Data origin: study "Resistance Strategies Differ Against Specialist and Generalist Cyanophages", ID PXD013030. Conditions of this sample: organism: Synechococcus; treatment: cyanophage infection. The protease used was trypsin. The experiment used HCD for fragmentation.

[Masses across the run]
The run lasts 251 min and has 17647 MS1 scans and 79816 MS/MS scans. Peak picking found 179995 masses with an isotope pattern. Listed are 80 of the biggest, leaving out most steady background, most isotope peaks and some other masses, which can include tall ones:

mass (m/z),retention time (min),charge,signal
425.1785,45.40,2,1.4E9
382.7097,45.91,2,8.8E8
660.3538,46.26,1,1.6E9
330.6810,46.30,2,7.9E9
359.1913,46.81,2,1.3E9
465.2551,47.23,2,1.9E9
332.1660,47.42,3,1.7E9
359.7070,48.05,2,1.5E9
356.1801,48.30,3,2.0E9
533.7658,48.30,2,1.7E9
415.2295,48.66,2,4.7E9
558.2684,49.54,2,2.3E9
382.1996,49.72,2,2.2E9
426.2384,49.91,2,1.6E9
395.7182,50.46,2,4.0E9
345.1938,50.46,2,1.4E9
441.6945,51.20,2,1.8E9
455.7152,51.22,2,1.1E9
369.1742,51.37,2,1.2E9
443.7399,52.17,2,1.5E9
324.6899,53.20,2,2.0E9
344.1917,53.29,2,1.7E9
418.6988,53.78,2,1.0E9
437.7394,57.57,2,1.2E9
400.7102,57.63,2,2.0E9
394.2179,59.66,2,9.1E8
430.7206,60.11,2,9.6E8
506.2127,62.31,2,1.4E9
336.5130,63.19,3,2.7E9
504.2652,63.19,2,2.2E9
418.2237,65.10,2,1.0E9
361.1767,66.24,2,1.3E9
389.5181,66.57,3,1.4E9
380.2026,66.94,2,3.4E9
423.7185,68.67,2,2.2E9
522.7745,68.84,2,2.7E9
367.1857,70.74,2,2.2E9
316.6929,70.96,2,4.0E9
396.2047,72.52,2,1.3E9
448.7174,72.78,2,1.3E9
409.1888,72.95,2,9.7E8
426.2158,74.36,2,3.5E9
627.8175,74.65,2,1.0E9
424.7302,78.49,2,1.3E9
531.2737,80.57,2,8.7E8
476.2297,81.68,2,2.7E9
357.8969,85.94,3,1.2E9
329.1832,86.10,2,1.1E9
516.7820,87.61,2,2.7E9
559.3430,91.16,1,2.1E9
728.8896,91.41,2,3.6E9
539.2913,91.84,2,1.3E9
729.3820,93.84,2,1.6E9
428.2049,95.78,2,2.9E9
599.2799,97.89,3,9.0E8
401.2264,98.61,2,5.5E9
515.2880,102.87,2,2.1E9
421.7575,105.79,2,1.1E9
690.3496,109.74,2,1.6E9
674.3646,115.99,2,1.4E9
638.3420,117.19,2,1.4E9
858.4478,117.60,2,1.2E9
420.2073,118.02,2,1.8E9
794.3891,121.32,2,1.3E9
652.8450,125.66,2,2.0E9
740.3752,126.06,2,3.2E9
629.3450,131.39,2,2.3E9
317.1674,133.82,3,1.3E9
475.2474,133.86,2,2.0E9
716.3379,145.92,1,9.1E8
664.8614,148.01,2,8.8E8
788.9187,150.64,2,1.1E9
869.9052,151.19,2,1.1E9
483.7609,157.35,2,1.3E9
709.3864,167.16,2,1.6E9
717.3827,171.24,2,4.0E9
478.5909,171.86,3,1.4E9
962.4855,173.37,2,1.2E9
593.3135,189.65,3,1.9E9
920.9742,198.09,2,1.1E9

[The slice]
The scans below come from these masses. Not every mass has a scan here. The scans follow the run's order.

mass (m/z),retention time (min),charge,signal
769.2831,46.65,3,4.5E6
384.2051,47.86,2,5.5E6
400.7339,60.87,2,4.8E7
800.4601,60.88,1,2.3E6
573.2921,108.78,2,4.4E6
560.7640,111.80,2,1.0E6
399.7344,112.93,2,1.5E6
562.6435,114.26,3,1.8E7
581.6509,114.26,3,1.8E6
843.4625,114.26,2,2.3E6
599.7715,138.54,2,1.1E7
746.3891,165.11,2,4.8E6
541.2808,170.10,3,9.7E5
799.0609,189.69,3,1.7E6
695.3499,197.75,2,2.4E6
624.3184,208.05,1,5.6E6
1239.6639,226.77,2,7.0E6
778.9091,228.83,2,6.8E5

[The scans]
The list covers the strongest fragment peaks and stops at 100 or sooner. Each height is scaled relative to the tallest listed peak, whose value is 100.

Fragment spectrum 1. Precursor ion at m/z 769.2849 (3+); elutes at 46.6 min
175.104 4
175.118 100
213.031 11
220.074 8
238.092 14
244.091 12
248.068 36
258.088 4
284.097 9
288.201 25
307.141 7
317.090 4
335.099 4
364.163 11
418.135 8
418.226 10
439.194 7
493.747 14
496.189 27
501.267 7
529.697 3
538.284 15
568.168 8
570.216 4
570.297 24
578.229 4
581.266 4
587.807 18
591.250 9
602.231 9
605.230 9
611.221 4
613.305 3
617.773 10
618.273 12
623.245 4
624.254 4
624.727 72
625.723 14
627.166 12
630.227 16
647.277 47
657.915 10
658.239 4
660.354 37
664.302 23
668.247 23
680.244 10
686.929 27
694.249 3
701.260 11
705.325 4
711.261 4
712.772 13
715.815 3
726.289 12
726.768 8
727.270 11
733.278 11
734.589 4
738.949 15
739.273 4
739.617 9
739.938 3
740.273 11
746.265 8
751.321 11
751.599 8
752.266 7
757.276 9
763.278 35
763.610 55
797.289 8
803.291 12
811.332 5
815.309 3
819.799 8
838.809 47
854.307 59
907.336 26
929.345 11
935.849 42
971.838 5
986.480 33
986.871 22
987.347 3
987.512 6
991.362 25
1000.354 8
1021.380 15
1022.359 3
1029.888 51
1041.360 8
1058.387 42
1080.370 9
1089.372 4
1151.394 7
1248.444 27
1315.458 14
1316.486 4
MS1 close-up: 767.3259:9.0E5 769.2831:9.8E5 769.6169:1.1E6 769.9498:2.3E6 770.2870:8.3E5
Proposed peptide: SC(cam)STGHANNEPC(cam)HGEGSC(cam)GC(cam)K
Posterior probability: 99%
Also possible: none close
Fragment annotation:
220.07 → a(2)
244.09 → int(NE)
248.07 → b(2)
258.09 → int(PC(cam))
307.14 → y(2)
317.09 → b(3)-H2O
335.10 → b(3)
364.16 → y(3)
418.14 → b(4)-H2O
496.19 → y(9)^2+
529.70 → b(10)^2+
578.23 → b(11)^2+
602.23 → a(6)
611.22 → y(5)
624.73 → y(11)^2+
630.23 → b(6)
657.92 → y(18)^3+
658.24 → b(12)^2+
668.25 → y(6)
680.24 → y(12)-H2O^2+
686.93 → y(19)^3+
701.26 → b(7)
726.77 → b(13)^2+
727.27 → b(13)^2+ iso1
740.27 → y(20)^3+
746.27 → y(13)^2+
763.28 → prec-H2O^3+
763.61 → prec-NH3^3+
797.29 → y(7)
803.29 → y(14)^2+
815.31 → b(8)
819.80 → b(15)^2+
838.81 → y(15)^2+
854.31 → y(8)
907.34 → y(16)^2+
929.35 → b(9)
935.85 → y(17)^2+
971.84 → b(18)^2+
991.36 → y(9)
1000.35 → b(19)^2+
1021.38 → y(19)-NH3^2+
1029.89 → y(19)^2+
1041.36 → b(10)-NH3
1058.39 → b(10)
1080.37 → b(20)^2+
1151.39 → y(10)
1248.44 → y(11)
1315.46 → b(12)

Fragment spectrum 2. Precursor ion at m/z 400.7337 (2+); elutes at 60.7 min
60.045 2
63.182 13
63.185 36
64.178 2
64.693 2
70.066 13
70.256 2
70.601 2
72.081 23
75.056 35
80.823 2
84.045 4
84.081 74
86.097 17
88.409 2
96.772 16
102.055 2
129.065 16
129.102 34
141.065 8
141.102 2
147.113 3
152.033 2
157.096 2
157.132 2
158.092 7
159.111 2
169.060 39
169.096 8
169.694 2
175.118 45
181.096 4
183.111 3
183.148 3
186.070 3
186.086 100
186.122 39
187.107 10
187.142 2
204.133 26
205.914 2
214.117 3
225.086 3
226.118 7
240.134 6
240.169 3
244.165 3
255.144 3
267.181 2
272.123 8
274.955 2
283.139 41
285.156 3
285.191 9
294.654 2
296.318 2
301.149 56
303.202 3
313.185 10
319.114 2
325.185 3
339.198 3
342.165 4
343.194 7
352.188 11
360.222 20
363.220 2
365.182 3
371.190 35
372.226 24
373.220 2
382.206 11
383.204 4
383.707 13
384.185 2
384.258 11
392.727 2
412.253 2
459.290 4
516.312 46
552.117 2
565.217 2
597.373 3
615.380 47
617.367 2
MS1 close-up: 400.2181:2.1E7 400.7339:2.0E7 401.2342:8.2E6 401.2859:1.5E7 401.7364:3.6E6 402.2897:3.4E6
Proposed peptide: GQVGVGVGK
Posterior probability: 99%
Also possible: none close
Fragment annotation:
72.08 → imm V
84.05 → imm Q-NH3
84.08 → imm K-NH3
129.10 → y(1)-H2O
147.11 → y(1)
158.09 → a(2)
169.06 → b(2)-NH3
186.09 → b(2)
186.12 → y(2)-H2O
187.11 → y(2)-NH3
204.13 → y(2)
214.12 → int(GVG)
285.16 → b(3)
285.19 → y(3)-H2O
303.20 → y(3)
313.19 → int(VGVG)
343.19 → y(4)-NH3
360.22 → y(4)
372.23 → y(8)^2+
459.29 → y(5)
516.31 → y(6)
615.38 → y(7)

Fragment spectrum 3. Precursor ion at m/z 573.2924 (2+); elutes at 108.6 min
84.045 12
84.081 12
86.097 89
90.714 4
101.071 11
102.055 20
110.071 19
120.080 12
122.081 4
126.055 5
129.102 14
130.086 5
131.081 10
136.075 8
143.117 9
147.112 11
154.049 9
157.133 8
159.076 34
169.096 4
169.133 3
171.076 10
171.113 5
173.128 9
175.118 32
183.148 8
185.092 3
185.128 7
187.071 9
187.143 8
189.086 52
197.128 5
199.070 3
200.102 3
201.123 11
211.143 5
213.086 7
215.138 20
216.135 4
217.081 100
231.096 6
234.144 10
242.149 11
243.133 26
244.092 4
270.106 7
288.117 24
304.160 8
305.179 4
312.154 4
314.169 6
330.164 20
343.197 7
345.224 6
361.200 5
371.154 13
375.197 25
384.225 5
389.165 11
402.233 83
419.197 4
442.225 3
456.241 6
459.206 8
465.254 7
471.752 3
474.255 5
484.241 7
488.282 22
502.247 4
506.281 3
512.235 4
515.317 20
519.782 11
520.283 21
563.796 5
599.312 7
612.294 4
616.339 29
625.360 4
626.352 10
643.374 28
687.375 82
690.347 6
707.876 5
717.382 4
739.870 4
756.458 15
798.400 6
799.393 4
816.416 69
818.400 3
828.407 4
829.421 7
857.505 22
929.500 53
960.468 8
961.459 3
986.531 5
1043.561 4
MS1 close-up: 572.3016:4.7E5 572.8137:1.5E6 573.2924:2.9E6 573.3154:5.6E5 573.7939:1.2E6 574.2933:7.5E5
Proposed peptide: SELEAQIAER
Posterior probability: 99%
Also possible: none close
Fragment annotation:
84.05 → imm E-H2O
86.10 → imm L/I
101.07 → imm Q
102.06 → imm E
157.13 → int(IA-CO)
175.12 → y(1)
185.13 → int(IA)
189.09 → a(2)
199.07 → b(2)-H2O
200.10 → int(AQ)
215.14 → int(EL-CO)
217.08 → b(2)
242.15 → int(QI)
243.13 → int(EL)
304.16 → y(2)
312.15 → b(3)-H2O
314.17 → int(LEA)
330.16 → b(3)
375.20 → y(3)
384.23 → int(AQIA)
442.23 → int(LEAQ)
459.21 → b(4)
465.25 → y(8)^2+
488.28 → y(4)
512.24 → b(5)-H2O
599.31 → y(5)-NH3
616.34 → y(5)
687.38 → y(6)
798.40 → y(7)-H2O
799.39 → y(7)-NH3
816.42 → y(7)
929.50 → y(8)

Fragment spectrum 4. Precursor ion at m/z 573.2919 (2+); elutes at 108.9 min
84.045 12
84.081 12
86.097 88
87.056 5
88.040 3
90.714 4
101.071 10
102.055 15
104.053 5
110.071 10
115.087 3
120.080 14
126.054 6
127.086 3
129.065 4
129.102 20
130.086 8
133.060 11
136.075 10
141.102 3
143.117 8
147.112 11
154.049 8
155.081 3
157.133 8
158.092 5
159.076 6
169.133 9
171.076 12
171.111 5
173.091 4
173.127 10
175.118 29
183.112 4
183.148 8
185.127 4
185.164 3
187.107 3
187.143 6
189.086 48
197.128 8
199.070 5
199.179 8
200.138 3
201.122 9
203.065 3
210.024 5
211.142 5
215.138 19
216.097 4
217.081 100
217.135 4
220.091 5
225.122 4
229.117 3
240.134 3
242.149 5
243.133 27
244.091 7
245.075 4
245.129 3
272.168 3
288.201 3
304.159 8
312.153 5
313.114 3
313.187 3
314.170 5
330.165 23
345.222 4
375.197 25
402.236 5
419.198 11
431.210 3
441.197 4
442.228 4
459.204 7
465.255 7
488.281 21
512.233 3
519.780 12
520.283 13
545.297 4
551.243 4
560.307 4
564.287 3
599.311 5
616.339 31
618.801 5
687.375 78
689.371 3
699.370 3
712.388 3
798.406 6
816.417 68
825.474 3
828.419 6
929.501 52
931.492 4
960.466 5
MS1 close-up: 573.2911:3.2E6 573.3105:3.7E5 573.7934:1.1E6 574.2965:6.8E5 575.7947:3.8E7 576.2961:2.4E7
The same precursor as scan 3 and at about the same time. Shared peaks include that scan's y(2), y(3), y(4), y(5), y(6), y(7), y(8) and y(8)^2+.
Proposed peptide: SELEAQIAER
Posterior probability: 99%
Also possible: none close
Fragment annotation:
84.05 → imm E-H2O
86.10 → imm L/I
101.07 → imm Q
102.06 → imm E
157.13 → int(IA-CO)
158.09 → y(1)-NH3
175.12 → y(1)
185.13 → int(IA)
189.09 → a(2)
199.07 → b(2)-H2O
215.14 → int(EL-CO)
217.08 → b(2)
225.12 → int(EL-H2O)
242.15 → int(QI)
243.13 → int(EL)
304.16 → y(2)
312.15 → b(3)-H2O
313.19 → int(AQI)
314.17 → int(LEA)
330.17 → b(3)
375.20 → y(3)
431.21 → a(4)
441.20 → b(4)-H2O
442.23 → int(LEAQ)
459.20 → b(4)
465.26 → y(8)^2+
488.28 → y(4)
512.23 → b(5)-H2O
564.29 → prec-H2O^2+
599.31 → y(5)-NH3
616.34 → y(5)
687.38 → y(6)
798.41 → y(7)-H2O
816.42 → y(7)
929.50 → y(8)

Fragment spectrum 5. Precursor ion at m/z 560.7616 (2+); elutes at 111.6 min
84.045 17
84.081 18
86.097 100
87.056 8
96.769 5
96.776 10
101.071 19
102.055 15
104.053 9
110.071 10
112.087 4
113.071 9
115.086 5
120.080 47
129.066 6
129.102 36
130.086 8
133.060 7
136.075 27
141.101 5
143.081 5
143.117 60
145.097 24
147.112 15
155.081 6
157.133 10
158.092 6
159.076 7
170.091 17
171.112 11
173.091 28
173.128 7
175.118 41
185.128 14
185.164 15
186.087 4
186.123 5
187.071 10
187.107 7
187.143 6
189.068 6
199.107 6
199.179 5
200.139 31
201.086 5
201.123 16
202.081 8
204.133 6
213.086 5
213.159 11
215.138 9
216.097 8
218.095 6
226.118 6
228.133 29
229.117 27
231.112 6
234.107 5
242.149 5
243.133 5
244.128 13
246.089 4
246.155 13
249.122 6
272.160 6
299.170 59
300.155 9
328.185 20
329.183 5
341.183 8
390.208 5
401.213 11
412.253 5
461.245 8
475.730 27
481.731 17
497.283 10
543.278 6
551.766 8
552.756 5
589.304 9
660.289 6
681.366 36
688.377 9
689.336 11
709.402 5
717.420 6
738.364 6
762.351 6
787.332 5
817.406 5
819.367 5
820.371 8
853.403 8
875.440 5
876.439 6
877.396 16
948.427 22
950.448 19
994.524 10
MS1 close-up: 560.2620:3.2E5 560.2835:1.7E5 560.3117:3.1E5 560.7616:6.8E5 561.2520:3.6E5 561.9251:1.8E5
Proposed peptide: TAAGMEQAWR
Posterior probability: 90%
Also possible: none close
Fragment annotation:
84.05 → imm E-H2O
101.07 → imm Q
102.06 → imm E
104.05 → imm M
112.09 → imm R-NH3
145.10 → a(2)
155.08 → b(2)-H2O
158.09 → y(1)-NH3
173.09 → b(2)
175.12 → y(1)
226.12 → b(3)-H2O
244.13 → b(3)
689.34 → y(5)
820.37 → y(6)
877.40 → y(7)
948.43 → y(8)

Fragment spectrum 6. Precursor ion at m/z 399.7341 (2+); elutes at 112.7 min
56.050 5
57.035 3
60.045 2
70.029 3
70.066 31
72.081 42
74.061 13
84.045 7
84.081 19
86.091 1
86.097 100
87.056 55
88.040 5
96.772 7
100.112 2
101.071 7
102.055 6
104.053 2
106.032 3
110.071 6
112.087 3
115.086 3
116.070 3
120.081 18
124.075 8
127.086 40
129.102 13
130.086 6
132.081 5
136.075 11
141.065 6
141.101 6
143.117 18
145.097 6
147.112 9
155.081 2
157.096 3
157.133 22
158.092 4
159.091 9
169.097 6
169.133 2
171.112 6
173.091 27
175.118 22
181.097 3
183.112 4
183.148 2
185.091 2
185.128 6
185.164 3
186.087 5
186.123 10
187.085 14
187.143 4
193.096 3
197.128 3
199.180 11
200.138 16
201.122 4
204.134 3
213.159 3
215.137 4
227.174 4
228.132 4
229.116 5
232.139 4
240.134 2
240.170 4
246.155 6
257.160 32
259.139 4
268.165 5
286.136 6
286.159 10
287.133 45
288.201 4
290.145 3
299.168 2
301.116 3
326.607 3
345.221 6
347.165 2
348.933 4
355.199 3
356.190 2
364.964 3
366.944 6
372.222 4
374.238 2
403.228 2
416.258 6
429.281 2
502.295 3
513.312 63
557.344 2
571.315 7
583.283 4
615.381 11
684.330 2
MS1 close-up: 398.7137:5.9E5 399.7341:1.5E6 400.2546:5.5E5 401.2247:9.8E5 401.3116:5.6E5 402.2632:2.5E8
Proposed peptide: VWPAVAR
Posterior probability: 95%
Also possible: none close
Fragment annotation:
70.07 → imm P
72.08 → imm V
112.09 → imm R-NH3
158.09 → y(1)-NH3
159.09 → imm W
175.12 → y(1)
246.16 → y(2)
257.16 → y(5)^2+
268.17 → int(PAV)
345.22 → y(3)
416.26 → y(4)
513.31 → y(5)

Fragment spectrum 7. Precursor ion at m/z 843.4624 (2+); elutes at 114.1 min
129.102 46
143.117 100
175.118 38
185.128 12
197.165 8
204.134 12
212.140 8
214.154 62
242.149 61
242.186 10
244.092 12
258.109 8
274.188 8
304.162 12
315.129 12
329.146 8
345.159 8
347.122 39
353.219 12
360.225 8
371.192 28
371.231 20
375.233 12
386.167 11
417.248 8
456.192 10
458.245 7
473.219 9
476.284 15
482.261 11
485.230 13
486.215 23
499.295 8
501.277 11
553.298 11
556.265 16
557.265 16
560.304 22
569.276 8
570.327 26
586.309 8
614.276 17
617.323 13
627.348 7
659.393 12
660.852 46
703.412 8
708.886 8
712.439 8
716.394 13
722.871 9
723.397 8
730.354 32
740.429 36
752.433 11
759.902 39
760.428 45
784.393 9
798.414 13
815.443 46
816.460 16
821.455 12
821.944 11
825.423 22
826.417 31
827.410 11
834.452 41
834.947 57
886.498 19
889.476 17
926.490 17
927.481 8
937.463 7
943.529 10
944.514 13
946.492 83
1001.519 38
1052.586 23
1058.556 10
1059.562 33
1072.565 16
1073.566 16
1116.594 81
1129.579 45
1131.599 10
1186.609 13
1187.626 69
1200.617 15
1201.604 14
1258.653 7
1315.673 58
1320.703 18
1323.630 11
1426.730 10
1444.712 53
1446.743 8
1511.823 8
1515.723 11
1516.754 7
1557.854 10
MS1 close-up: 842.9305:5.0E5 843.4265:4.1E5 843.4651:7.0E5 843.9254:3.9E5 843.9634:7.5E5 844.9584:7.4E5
Proposed peptide: KLEQAGLGEGGGITTVR
Posterior probability: 99%
Also possible: none close
Fragment annotation:
175.12 → y(1)
242.15 → int(AGL)
242.19 → b(2)
244.09 → int(GEG)
274.19 → y(2)
329.15 → int(EQA)
353.22 → b(3)-H2O
371.19 → int(LEQ)
371.23 → b(3)
375.23 → y(3)
386.17 → int(EQAG)
476.28 → y(4)
482.26 → b(4)-NH3
499.30 → b(4)
553.30 → b(5)-NH3
570.33 → b(5)
627.35 → b(6)
703.41 → y(7)
722.87 → y(15)^2+
723.40 → b(7)-NH3
740.43 → b(7)
760.43 → y(8)
834.45 → prec-H2O^2+
834.95 → prec-NH3^2+
889.48 → y(9)
926.49 → b(9)
946.49 → y(10)
1059.56 → y(11)
1116.59 → y(12)
1187.63 → y(13)
1315.67 → y(14)
1426.73 → y(15)-H2O
1444.71 → y(15)
1511.82 → b(16)
1557.85 → y(16)

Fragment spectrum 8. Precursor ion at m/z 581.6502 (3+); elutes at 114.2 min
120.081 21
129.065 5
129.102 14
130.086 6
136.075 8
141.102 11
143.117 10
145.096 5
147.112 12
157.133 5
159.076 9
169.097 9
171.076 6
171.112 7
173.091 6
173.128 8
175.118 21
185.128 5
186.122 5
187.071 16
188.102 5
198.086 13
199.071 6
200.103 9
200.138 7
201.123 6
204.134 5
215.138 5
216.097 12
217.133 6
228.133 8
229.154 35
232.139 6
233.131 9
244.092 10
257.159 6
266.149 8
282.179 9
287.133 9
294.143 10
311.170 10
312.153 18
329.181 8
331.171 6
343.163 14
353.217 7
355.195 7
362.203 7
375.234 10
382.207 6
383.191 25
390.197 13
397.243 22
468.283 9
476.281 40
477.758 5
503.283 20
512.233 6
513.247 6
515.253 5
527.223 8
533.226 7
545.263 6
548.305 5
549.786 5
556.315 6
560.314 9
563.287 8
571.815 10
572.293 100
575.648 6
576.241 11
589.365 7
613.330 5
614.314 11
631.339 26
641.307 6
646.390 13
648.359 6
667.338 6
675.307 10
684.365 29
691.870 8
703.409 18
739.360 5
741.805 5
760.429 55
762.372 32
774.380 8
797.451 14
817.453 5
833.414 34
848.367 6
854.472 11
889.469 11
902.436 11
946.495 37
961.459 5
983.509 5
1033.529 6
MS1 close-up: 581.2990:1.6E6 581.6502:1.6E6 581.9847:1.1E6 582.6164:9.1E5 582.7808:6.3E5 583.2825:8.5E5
Compared with scan 7, this peptide measures about 57.02 Da heavier. The peaks in common include scan 7's y(1), y(3), y(4), y(7), y(8), y(9) and y(10). Moved by the same mass: scan 7's b(4) to 556.32, b(6) to 684.37, b(7) to 797.45, b(9) to 983.51.
Proposed peptide: K(cam)LEQAGLGEGGGITTVR
Posterior probability: 50%
Also possible: (cam)-KLEQAGLGEGGGITTVR, 30%
Fragment annotation for the leading candidate:
141.10 → b(2)-H2O^2+
175.12 → y(1)
228.13 → int(GLG)
244.09 → int(GEG)
257.16 → y(2)-NH3
282.18 → b(2)-NH3
329.18 → int(GGIT)
375.23 → y(3)
476.28 → y(4)
556.32 → b(4)
575.65 → prec-H2O^3+
589.37 → y(5)
646.39 → y(6)
667.34 → b(6)-NH3
684.37 → b(6)
703.41 → y(7)
760.43 → y(8)
797.45 → b(7)
854.47 → b(8)
889.47 → y(9)
946.50 → y(10)
983.51 → b(9)

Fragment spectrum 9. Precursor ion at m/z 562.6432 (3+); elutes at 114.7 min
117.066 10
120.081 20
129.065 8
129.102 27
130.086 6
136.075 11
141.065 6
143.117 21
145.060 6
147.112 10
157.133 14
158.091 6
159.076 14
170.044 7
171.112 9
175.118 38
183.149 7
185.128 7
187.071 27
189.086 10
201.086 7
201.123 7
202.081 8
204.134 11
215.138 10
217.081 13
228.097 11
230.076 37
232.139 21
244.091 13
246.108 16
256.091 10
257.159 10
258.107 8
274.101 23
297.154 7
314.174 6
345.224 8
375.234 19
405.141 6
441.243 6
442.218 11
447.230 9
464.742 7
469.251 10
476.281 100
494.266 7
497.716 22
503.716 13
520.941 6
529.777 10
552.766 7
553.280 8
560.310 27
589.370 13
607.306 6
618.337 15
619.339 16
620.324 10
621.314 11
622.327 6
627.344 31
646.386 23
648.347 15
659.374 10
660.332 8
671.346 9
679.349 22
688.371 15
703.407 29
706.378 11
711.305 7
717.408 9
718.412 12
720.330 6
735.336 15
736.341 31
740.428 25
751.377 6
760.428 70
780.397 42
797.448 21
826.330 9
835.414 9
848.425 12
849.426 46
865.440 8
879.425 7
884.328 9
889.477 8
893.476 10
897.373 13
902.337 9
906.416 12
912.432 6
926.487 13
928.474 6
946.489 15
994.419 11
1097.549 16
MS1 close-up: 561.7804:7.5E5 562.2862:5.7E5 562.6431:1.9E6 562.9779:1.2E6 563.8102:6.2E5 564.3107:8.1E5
The same neutral mass as scan 7, at another charge. Recurring here: scan 7's b(9), y(1), y(3), y(4), y(7), y(8), y(9) and y(10).
Proposed peptide: KLEQAGLGEGGGITTVR
Posterior probability: 99%
Also possible: none close
Fragment annotation:
158.09 → y(1)-NH3
175.12 → y(1)
244.09 → int(GEG)
257.16 → y(2)-NH3
314.17 → b(6)^2+
375.23 → y(3)
464.74 → y(10)-H2O^2+
476.28 → y(4)
589.37 → y(5)
627.34 → b(6)
646.39 → y(6)
703.41 → y(7)
740.43 → b(7)
760.43 → y(8)
797.45 → b(8)
889.48 → y(9)
926.49 → b(9)
928.47 → y(10)-H2O
946.49 → y(10)
1097.55 → b(12)

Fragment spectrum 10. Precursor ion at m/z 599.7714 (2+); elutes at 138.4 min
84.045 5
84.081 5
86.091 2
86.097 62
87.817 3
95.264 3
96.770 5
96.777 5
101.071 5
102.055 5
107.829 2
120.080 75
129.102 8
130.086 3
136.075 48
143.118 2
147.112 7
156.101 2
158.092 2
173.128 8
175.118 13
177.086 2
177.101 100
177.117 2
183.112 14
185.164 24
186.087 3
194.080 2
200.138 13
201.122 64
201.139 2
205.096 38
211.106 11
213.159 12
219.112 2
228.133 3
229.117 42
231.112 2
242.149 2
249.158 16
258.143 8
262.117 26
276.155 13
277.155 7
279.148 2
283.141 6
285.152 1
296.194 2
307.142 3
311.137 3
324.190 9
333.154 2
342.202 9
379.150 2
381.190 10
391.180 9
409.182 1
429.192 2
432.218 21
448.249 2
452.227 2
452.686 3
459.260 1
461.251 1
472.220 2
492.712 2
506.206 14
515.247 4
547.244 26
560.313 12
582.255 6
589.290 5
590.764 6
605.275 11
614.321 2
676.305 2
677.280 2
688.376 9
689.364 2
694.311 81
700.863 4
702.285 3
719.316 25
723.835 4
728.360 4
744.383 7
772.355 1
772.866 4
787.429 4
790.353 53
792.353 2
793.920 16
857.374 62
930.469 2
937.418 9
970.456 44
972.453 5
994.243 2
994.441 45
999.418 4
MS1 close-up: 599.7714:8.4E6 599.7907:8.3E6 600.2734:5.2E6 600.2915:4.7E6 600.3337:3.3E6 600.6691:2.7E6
Proposed peptide: GFGFANVDDEK
Posterior probability: 99%
Also possible: none close
Fragment annotation:
84.05 → imm E-H2O
84.08 → imm K-NH3
102.06 → imm E
120.08 → imm F
129.10 → y(1)-H2O
130.09 → y(1)-NH3
147.11 → y(1)
177.10 → a(2)
205.10 → b(2)
258.14 → y(2)-H2O
262.12 → b(3)
276.16 → y(2)
285.15 → int(ANV)
333.15 → int(FAN)
381.19 → a(4)
391.18 → y(3)
409.18 → b(4)
506.21 → y(4)
590.76 → prec-H2O^2+
605.28 → y(5)
676.31 → b(7)-NH3
702.29 → y(6)-NH3
719.32 → y(6)
790.35 → y(7)
937.42 → y(8)
994.44 → y(9)
Probable second peptide in the scan: EVLYFDQER [z=2] - y(1) 175.12, b(2) 229.12, b(3) 342.20, y(3) 432.22, y(4) 547.24, y(5) 694.31, y(6) 857.37, y(7) 970.46

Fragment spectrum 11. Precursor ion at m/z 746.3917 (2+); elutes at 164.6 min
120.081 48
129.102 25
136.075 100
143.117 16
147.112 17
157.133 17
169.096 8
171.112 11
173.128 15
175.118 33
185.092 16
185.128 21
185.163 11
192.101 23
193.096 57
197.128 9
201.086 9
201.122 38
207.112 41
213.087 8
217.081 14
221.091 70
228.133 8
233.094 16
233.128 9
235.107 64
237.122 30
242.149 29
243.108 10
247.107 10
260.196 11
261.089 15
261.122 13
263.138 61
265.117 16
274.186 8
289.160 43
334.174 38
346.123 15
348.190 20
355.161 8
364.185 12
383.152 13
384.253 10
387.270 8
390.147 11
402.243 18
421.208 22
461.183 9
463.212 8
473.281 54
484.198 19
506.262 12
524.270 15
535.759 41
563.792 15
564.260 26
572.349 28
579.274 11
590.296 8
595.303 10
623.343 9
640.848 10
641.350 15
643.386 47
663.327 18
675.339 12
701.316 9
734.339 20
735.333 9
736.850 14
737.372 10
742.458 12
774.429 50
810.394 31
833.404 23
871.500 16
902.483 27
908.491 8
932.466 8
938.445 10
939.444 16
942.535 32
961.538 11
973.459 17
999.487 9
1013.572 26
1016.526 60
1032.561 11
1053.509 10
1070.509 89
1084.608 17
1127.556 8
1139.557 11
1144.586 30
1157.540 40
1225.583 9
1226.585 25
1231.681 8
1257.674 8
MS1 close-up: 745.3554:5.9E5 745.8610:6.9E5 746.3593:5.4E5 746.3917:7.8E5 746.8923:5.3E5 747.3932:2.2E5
Proposed peptide: AYLQNQMAVALGGR
Posterior probability: 99%
Also possible: none close
Fragment annotation:
136.08 → imm Y
175.12 → y(1)
207.11 → a(2)
228.13 → int(LGG)
235.11 → b(2)
242.15 → int(AVA)
289.16 → y(3)
348.19 → b(3)
402.24 → y(4)
473.28 → y(5)
572.35 → y(6)
590.30 → b(5)
643.39 → y(7)
701.32 → b(6)-NH3
774.43 → y(8)
902.48 → y(9)
1016.53 → y(10)
1127.56 → y(11)-NH3
1144.59 → y(11)
1257.67 → y(12)

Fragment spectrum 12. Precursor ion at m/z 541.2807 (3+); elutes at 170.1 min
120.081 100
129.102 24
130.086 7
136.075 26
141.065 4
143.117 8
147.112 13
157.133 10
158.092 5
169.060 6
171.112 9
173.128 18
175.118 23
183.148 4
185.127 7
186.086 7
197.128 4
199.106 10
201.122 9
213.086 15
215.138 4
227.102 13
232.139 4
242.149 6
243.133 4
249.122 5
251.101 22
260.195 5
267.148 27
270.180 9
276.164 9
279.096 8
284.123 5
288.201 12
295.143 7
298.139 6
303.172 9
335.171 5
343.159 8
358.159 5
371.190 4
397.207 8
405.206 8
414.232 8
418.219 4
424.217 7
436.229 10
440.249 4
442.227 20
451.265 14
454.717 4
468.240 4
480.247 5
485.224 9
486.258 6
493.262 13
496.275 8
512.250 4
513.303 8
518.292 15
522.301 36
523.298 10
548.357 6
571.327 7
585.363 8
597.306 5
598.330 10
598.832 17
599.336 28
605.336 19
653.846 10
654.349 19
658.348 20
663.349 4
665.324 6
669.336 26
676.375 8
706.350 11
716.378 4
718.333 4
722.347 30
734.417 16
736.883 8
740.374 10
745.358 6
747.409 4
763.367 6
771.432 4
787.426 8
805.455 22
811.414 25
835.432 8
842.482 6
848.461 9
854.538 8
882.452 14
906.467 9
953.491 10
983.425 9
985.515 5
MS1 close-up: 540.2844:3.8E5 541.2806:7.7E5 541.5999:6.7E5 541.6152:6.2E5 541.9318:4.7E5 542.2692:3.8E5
Proposed peptide: KLEDLPDAAM(ox)AYLR
Posterior probability: 99%
Also possible: none close
Fragment annotation:
136.08 → imm Y
158.09 → y(1)-NH3
175.12 → y(1)
284.12 → int(PDA)
288.20 → y(2)
303.17 → y(5)-CH4SO^2+
335.17 → y(5)^2+
358.16 → int(LED)
397.21 → b(7)-H2O^2+
451.27 → y(3)
454.72 → y(8)-H2O^2+
468.24 → b(4)-H2O
480.25 → y(9)-CH4SO^2+
486.26 → b(4)
512.25 → y(9)^2+
522.30 → y(4)
599.34 → b(5)
605.34 → y(5)-CH4SO
669.34 → y(5)
676.38 → y(6)-CH4SO
740.37 → y(6)
747.41 → y(7)-CH4SO
811.41 → b(7)
882.45 → b(8)
953.49 → b(9)
Probable second peptide in the scan: ANETMGIALGM(ox)IETR [z=3] - b(2) 186.09, y(2) 276.16, y(3) 405.21, y(4) 518.29, y(5) 665.32, y(6) 722.35, y(7) 835.43, y(8) 906.47

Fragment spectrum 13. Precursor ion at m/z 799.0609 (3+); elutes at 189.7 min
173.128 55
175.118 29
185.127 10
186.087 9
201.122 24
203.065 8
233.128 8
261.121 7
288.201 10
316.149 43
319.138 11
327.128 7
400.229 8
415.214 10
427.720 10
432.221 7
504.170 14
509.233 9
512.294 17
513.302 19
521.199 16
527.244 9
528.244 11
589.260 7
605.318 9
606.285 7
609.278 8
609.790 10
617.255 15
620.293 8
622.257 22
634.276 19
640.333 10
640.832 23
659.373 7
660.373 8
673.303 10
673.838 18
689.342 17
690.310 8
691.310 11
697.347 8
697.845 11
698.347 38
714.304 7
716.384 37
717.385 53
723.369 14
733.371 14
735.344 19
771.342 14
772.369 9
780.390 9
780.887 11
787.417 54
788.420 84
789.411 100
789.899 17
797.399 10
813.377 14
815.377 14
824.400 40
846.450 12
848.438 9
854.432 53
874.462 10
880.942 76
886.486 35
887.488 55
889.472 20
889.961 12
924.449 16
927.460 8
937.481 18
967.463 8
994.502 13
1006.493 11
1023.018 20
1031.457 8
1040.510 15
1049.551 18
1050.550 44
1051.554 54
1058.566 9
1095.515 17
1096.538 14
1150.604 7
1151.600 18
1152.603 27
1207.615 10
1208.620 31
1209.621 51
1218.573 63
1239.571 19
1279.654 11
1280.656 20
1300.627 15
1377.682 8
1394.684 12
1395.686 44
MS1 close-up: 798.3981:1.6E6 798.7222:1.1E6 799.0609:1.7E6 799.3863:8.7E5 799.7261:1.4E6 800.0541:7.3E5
Proposed peptide: SDFGNIISDVKPDGTLITAC(cam)DR isolated at M+1
Posterior probability: 99%
Also possible: none close
Fragment annotation:
175.12 → y(1)
203.07 → b(2)
316.15 → int(ISD)
319.14 → int(FGN)
415.21 → int(ISDV)
432.22 → int(FGNI)
504.17 → b(5)-NH3
521.20 → b(5)
606.29 → a(6)
609.79 → y(11)^2+
617.26 → b(6)-NH3
622.26 → y(5)
634.28 → b(6)
673.84 → y(12)^2+
723.37 → y(13)^2+
735.34 → y(6)
772.37 → y(14)-NH3^2+
780.89 → y(14)^2+
824.40 → y(15)^2+
848.44 → y(7)
880.94 → y(16)^2+
937.48 → b(18)^2+
994.50 → y(18)^2+
1006.49 → y(9)
1023.02 → y(19)^2+
1031.46 → b(10)-NH3
1096.54 → y(20)^2+
1218.57 → y(11)

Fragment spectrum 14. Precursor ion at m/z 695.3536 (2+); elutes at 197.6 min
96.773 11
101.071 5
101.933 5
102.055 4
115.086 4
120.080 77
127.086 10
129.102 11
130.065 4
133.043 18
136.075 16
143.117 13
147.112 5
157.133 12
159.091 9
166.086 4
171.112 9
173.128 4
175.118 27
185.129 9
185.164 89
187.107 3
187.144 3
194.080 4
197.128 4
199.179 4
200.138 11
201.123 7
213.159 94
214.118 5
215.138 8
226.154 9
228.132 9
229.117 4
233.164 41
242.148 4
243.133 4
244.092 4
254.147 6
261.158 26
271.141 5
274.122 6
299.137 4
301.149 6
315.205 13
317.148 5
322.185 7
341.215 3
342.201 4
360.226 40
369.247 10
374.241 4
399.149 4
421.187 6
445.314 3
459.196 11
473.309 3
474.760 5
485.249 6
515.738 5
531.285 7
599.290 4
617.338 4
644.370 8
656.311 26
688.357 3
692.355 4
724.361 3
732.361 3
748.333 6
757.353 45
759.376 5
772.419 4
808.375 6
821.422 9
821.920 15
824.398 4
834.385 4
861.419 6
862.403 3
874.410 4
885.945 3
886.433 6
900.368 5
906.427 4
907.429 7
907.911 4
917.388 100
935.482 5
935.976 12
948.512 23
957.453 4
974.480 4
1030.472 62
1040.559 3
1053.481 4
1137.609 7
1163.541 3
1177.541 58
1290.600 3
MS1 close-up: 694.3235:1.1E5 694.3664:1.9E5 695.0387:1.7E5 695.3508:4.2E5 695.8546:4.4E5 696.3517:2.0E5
Proposed peptide: VLFLC(cam)TGNYFR
Posterior probability: 99%
Also possible: none close
Fragment annotation:
120.08 → imm F
133.04 → imm C(cam)
136.08 → imm Y
175.12 → y(1)
185.16 → a(2)
213.16 → b(2)
233.16 → int(LF-CO)
261.16 → int(LF)
274.12 → int(LC(cam))
322.19 → y(2)
360.23 → b(3)
374.24 → int(LFL)
421.19 → int(FLC(cam))
445.31 → a(4)
459.20 → y(7)^2+
473.31 → b(4)
485.25 → y(3)
515.74 → y(8)^2+
599.29 → y(4)
656.31 → y(5)
757.35 → y(6)
900.37 → y(7)-NH3
917.39 → y(7)
1030.47 → y(8)
1177.54 → y(9)

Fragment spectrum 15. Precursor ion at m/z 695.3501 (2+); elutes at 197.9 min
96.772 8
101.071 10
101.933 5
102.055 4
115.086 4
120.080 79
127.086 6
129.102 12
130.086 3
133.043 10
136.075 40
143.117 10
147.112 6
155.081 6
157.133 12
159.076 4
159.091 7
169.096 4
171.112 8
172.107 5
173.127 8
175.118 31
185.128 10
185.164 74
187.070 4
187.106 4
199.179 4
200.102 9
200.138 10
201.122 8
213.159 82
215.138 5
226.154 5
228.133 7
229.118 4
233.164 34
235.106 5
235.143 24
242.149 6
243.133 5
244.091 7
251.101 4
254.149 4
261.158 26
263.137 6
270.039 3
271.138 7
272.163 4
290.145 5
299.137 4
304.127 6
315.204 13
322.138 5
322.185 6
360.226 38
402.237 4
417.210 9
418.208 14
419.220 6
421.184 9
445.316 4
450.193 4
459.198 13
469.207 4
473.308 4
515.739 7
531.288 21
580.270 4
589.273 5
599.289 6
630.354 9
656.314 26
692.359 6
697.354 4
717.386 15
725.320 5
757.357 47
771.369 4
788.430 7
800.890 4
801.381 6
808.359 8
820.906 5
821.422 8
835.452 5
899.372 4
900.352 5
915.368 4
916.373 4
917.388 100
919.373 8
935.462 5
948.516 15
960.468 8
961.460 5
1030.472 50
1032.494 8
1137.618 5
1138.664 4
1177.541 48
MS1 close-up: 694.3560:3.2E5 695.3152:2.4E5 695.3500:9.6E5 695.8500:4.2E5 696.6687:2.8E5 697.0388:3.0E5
The same precursor as scan 14 and at about the same time. Recurring here: scan 14's y(4), y(5), y(6), y(7), y(7)^2+, y(8), y(8)^2+ and y(9).
Proposed peptide: VLFLC(cam)TGNYFR
Posterior probability: 99%
Also possible: none close
Fragment annotation:
120.08 → imm F
133.04 → imm C(cam)
136.08 → imm Y
159.08 → int(TG)
175.12 → y(1)
185.16 → a(2)
213.16 → b(2)
233.16 → int(LF-CO)
261.16 → int(LF)
322.19 → y(2)
360.23 → b(3)
445.32 → a(4)
450.19 → y(7)-H2O^2+
459.20 → y(7)^2+
473.31 → b(4)
515.74 → y(8)^2+
580.27 → y(9)-H2O^2+
589.27 → y(9)^2+
599.29 → y(4)
656.31 → y(5)
757.36 → y(6)
899.37 → y(7)-H2O
917.39 → y(7)
1030.47 → y(8)
1177.54 → y(9)

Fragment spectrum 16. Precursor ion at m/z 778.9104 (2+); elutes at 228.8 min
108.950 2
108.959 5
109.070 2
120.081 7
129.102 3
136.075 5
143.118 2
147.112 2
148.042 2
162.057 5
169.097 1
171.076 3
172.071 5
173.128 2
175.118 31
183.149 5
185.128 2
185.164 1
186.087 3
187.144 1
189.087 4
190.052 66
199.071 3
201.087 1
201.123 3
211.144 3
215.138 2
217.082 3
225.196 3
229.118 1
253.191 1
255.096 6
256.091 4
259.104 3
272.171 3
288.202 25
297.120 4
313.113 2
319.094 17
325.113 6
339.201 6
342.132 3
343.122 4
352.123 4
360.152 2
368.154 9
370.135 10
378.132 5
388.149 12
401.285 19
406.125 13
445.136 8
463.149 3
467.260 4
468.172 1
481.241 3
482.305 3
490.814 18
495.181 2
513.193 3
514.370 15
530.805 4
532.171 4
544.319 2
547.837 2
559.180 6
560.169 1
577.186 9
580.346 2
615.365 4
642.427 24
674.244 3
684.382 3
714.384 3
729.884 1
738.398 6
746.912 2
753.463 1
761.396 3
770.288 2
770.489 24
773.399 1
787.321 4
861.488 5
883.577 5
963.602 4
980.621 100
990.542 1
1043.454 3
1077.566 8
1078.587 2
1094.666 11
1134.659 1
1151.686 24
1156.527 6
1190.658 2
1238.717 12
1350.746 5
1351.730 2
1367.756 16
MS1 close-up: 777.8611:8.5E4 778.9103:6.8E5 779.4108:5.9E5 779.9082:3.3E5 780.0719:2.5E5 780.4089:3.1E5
Proposed peptide: (ac)-M(ox)ESGNPLQQLLLR
Posterior probability: 99%
Also possible: none close
Fragment annotation:
162.06 → a(1)
172.07 → int(GN)
175.12 → y(1)
183.15 → int(PL-CO)
189.09 → int(ES-CO)
190.05 → b(1)
199.07 → int(ES-H2O)
211.14 → int(PL)
217.08 → int(ES)
255.10 → b(2)-CH4SO
259.10 → int(SGN)
288.20 → y(2)
319.09 → b(2)
339.20 → int(PLQ)
378.13 → a(3)
401.29 → y(3)
406.13 → b(3)
445.14 → b(4)-H2O
463.15 → b(4)
467.26 → int(PLQQ)
482.31 → y(8)-NH3^2+
490.81 → y(8)^2+
513.19 → b(5)-CH4SO
514.37 → y(4)
547.84 → y(9)^2+
559.18 → b(5)-H2O
560.17 → b(5)-NH3
577.19 → b(5)
580.35 → int(PLQQL)
642.43 → y(5)
674.24 → b(6)
684.38 → y(12)^2+
753.46 → y(6)-NH3
770.49 → y(6)
787.32 → b(7)
883.58 → y(7)
963.60 → y(8)-NH3
980.62 → y(8)
1094.67 → y(9)
1134.66 → y(10)-NH3
1151.69 → y(10)
1156.53 → b(10)
1238.72 → y(11)
1367.76 → y(12)

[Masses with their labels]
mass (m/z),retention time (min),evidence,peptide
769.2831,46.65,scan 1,SC(cam)STGHANNEPC(cam)HGEGSC(cam)GC(cam)K
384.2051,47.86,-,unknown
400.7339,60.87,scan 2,GQVGVGVGK
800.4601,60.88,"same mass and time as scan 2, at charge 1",GQVGVGVGK
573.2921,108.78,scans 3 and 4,SELEAQIAER
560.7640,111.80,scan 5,TAAGMEQAWR
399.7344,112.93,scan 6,VWPAVAR
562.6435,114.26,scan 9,KLEQAGLGEGGGITTVR
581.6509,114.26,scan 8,K(cam)LEQAGLGEGGGITTVR (uncertain)
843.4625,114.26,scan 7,KLEQAGLGEGGGITTVR
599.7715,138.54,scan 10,GFGFANVDDEK
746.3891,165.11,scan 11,AYLQNQMAVALGGR
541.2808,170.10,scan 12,KLEDLPDAAM(ox)AYLR
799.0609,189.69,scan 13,SDFGNIISDVKPDGTLITAC(cam)DR isolated at M+1
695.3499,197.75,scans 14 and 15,VLFLC(cam)TGNYFR
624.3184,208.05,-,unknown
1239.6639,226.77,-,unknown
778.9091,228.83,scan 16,(ac)-M(ox)ESGNPLQQLLLR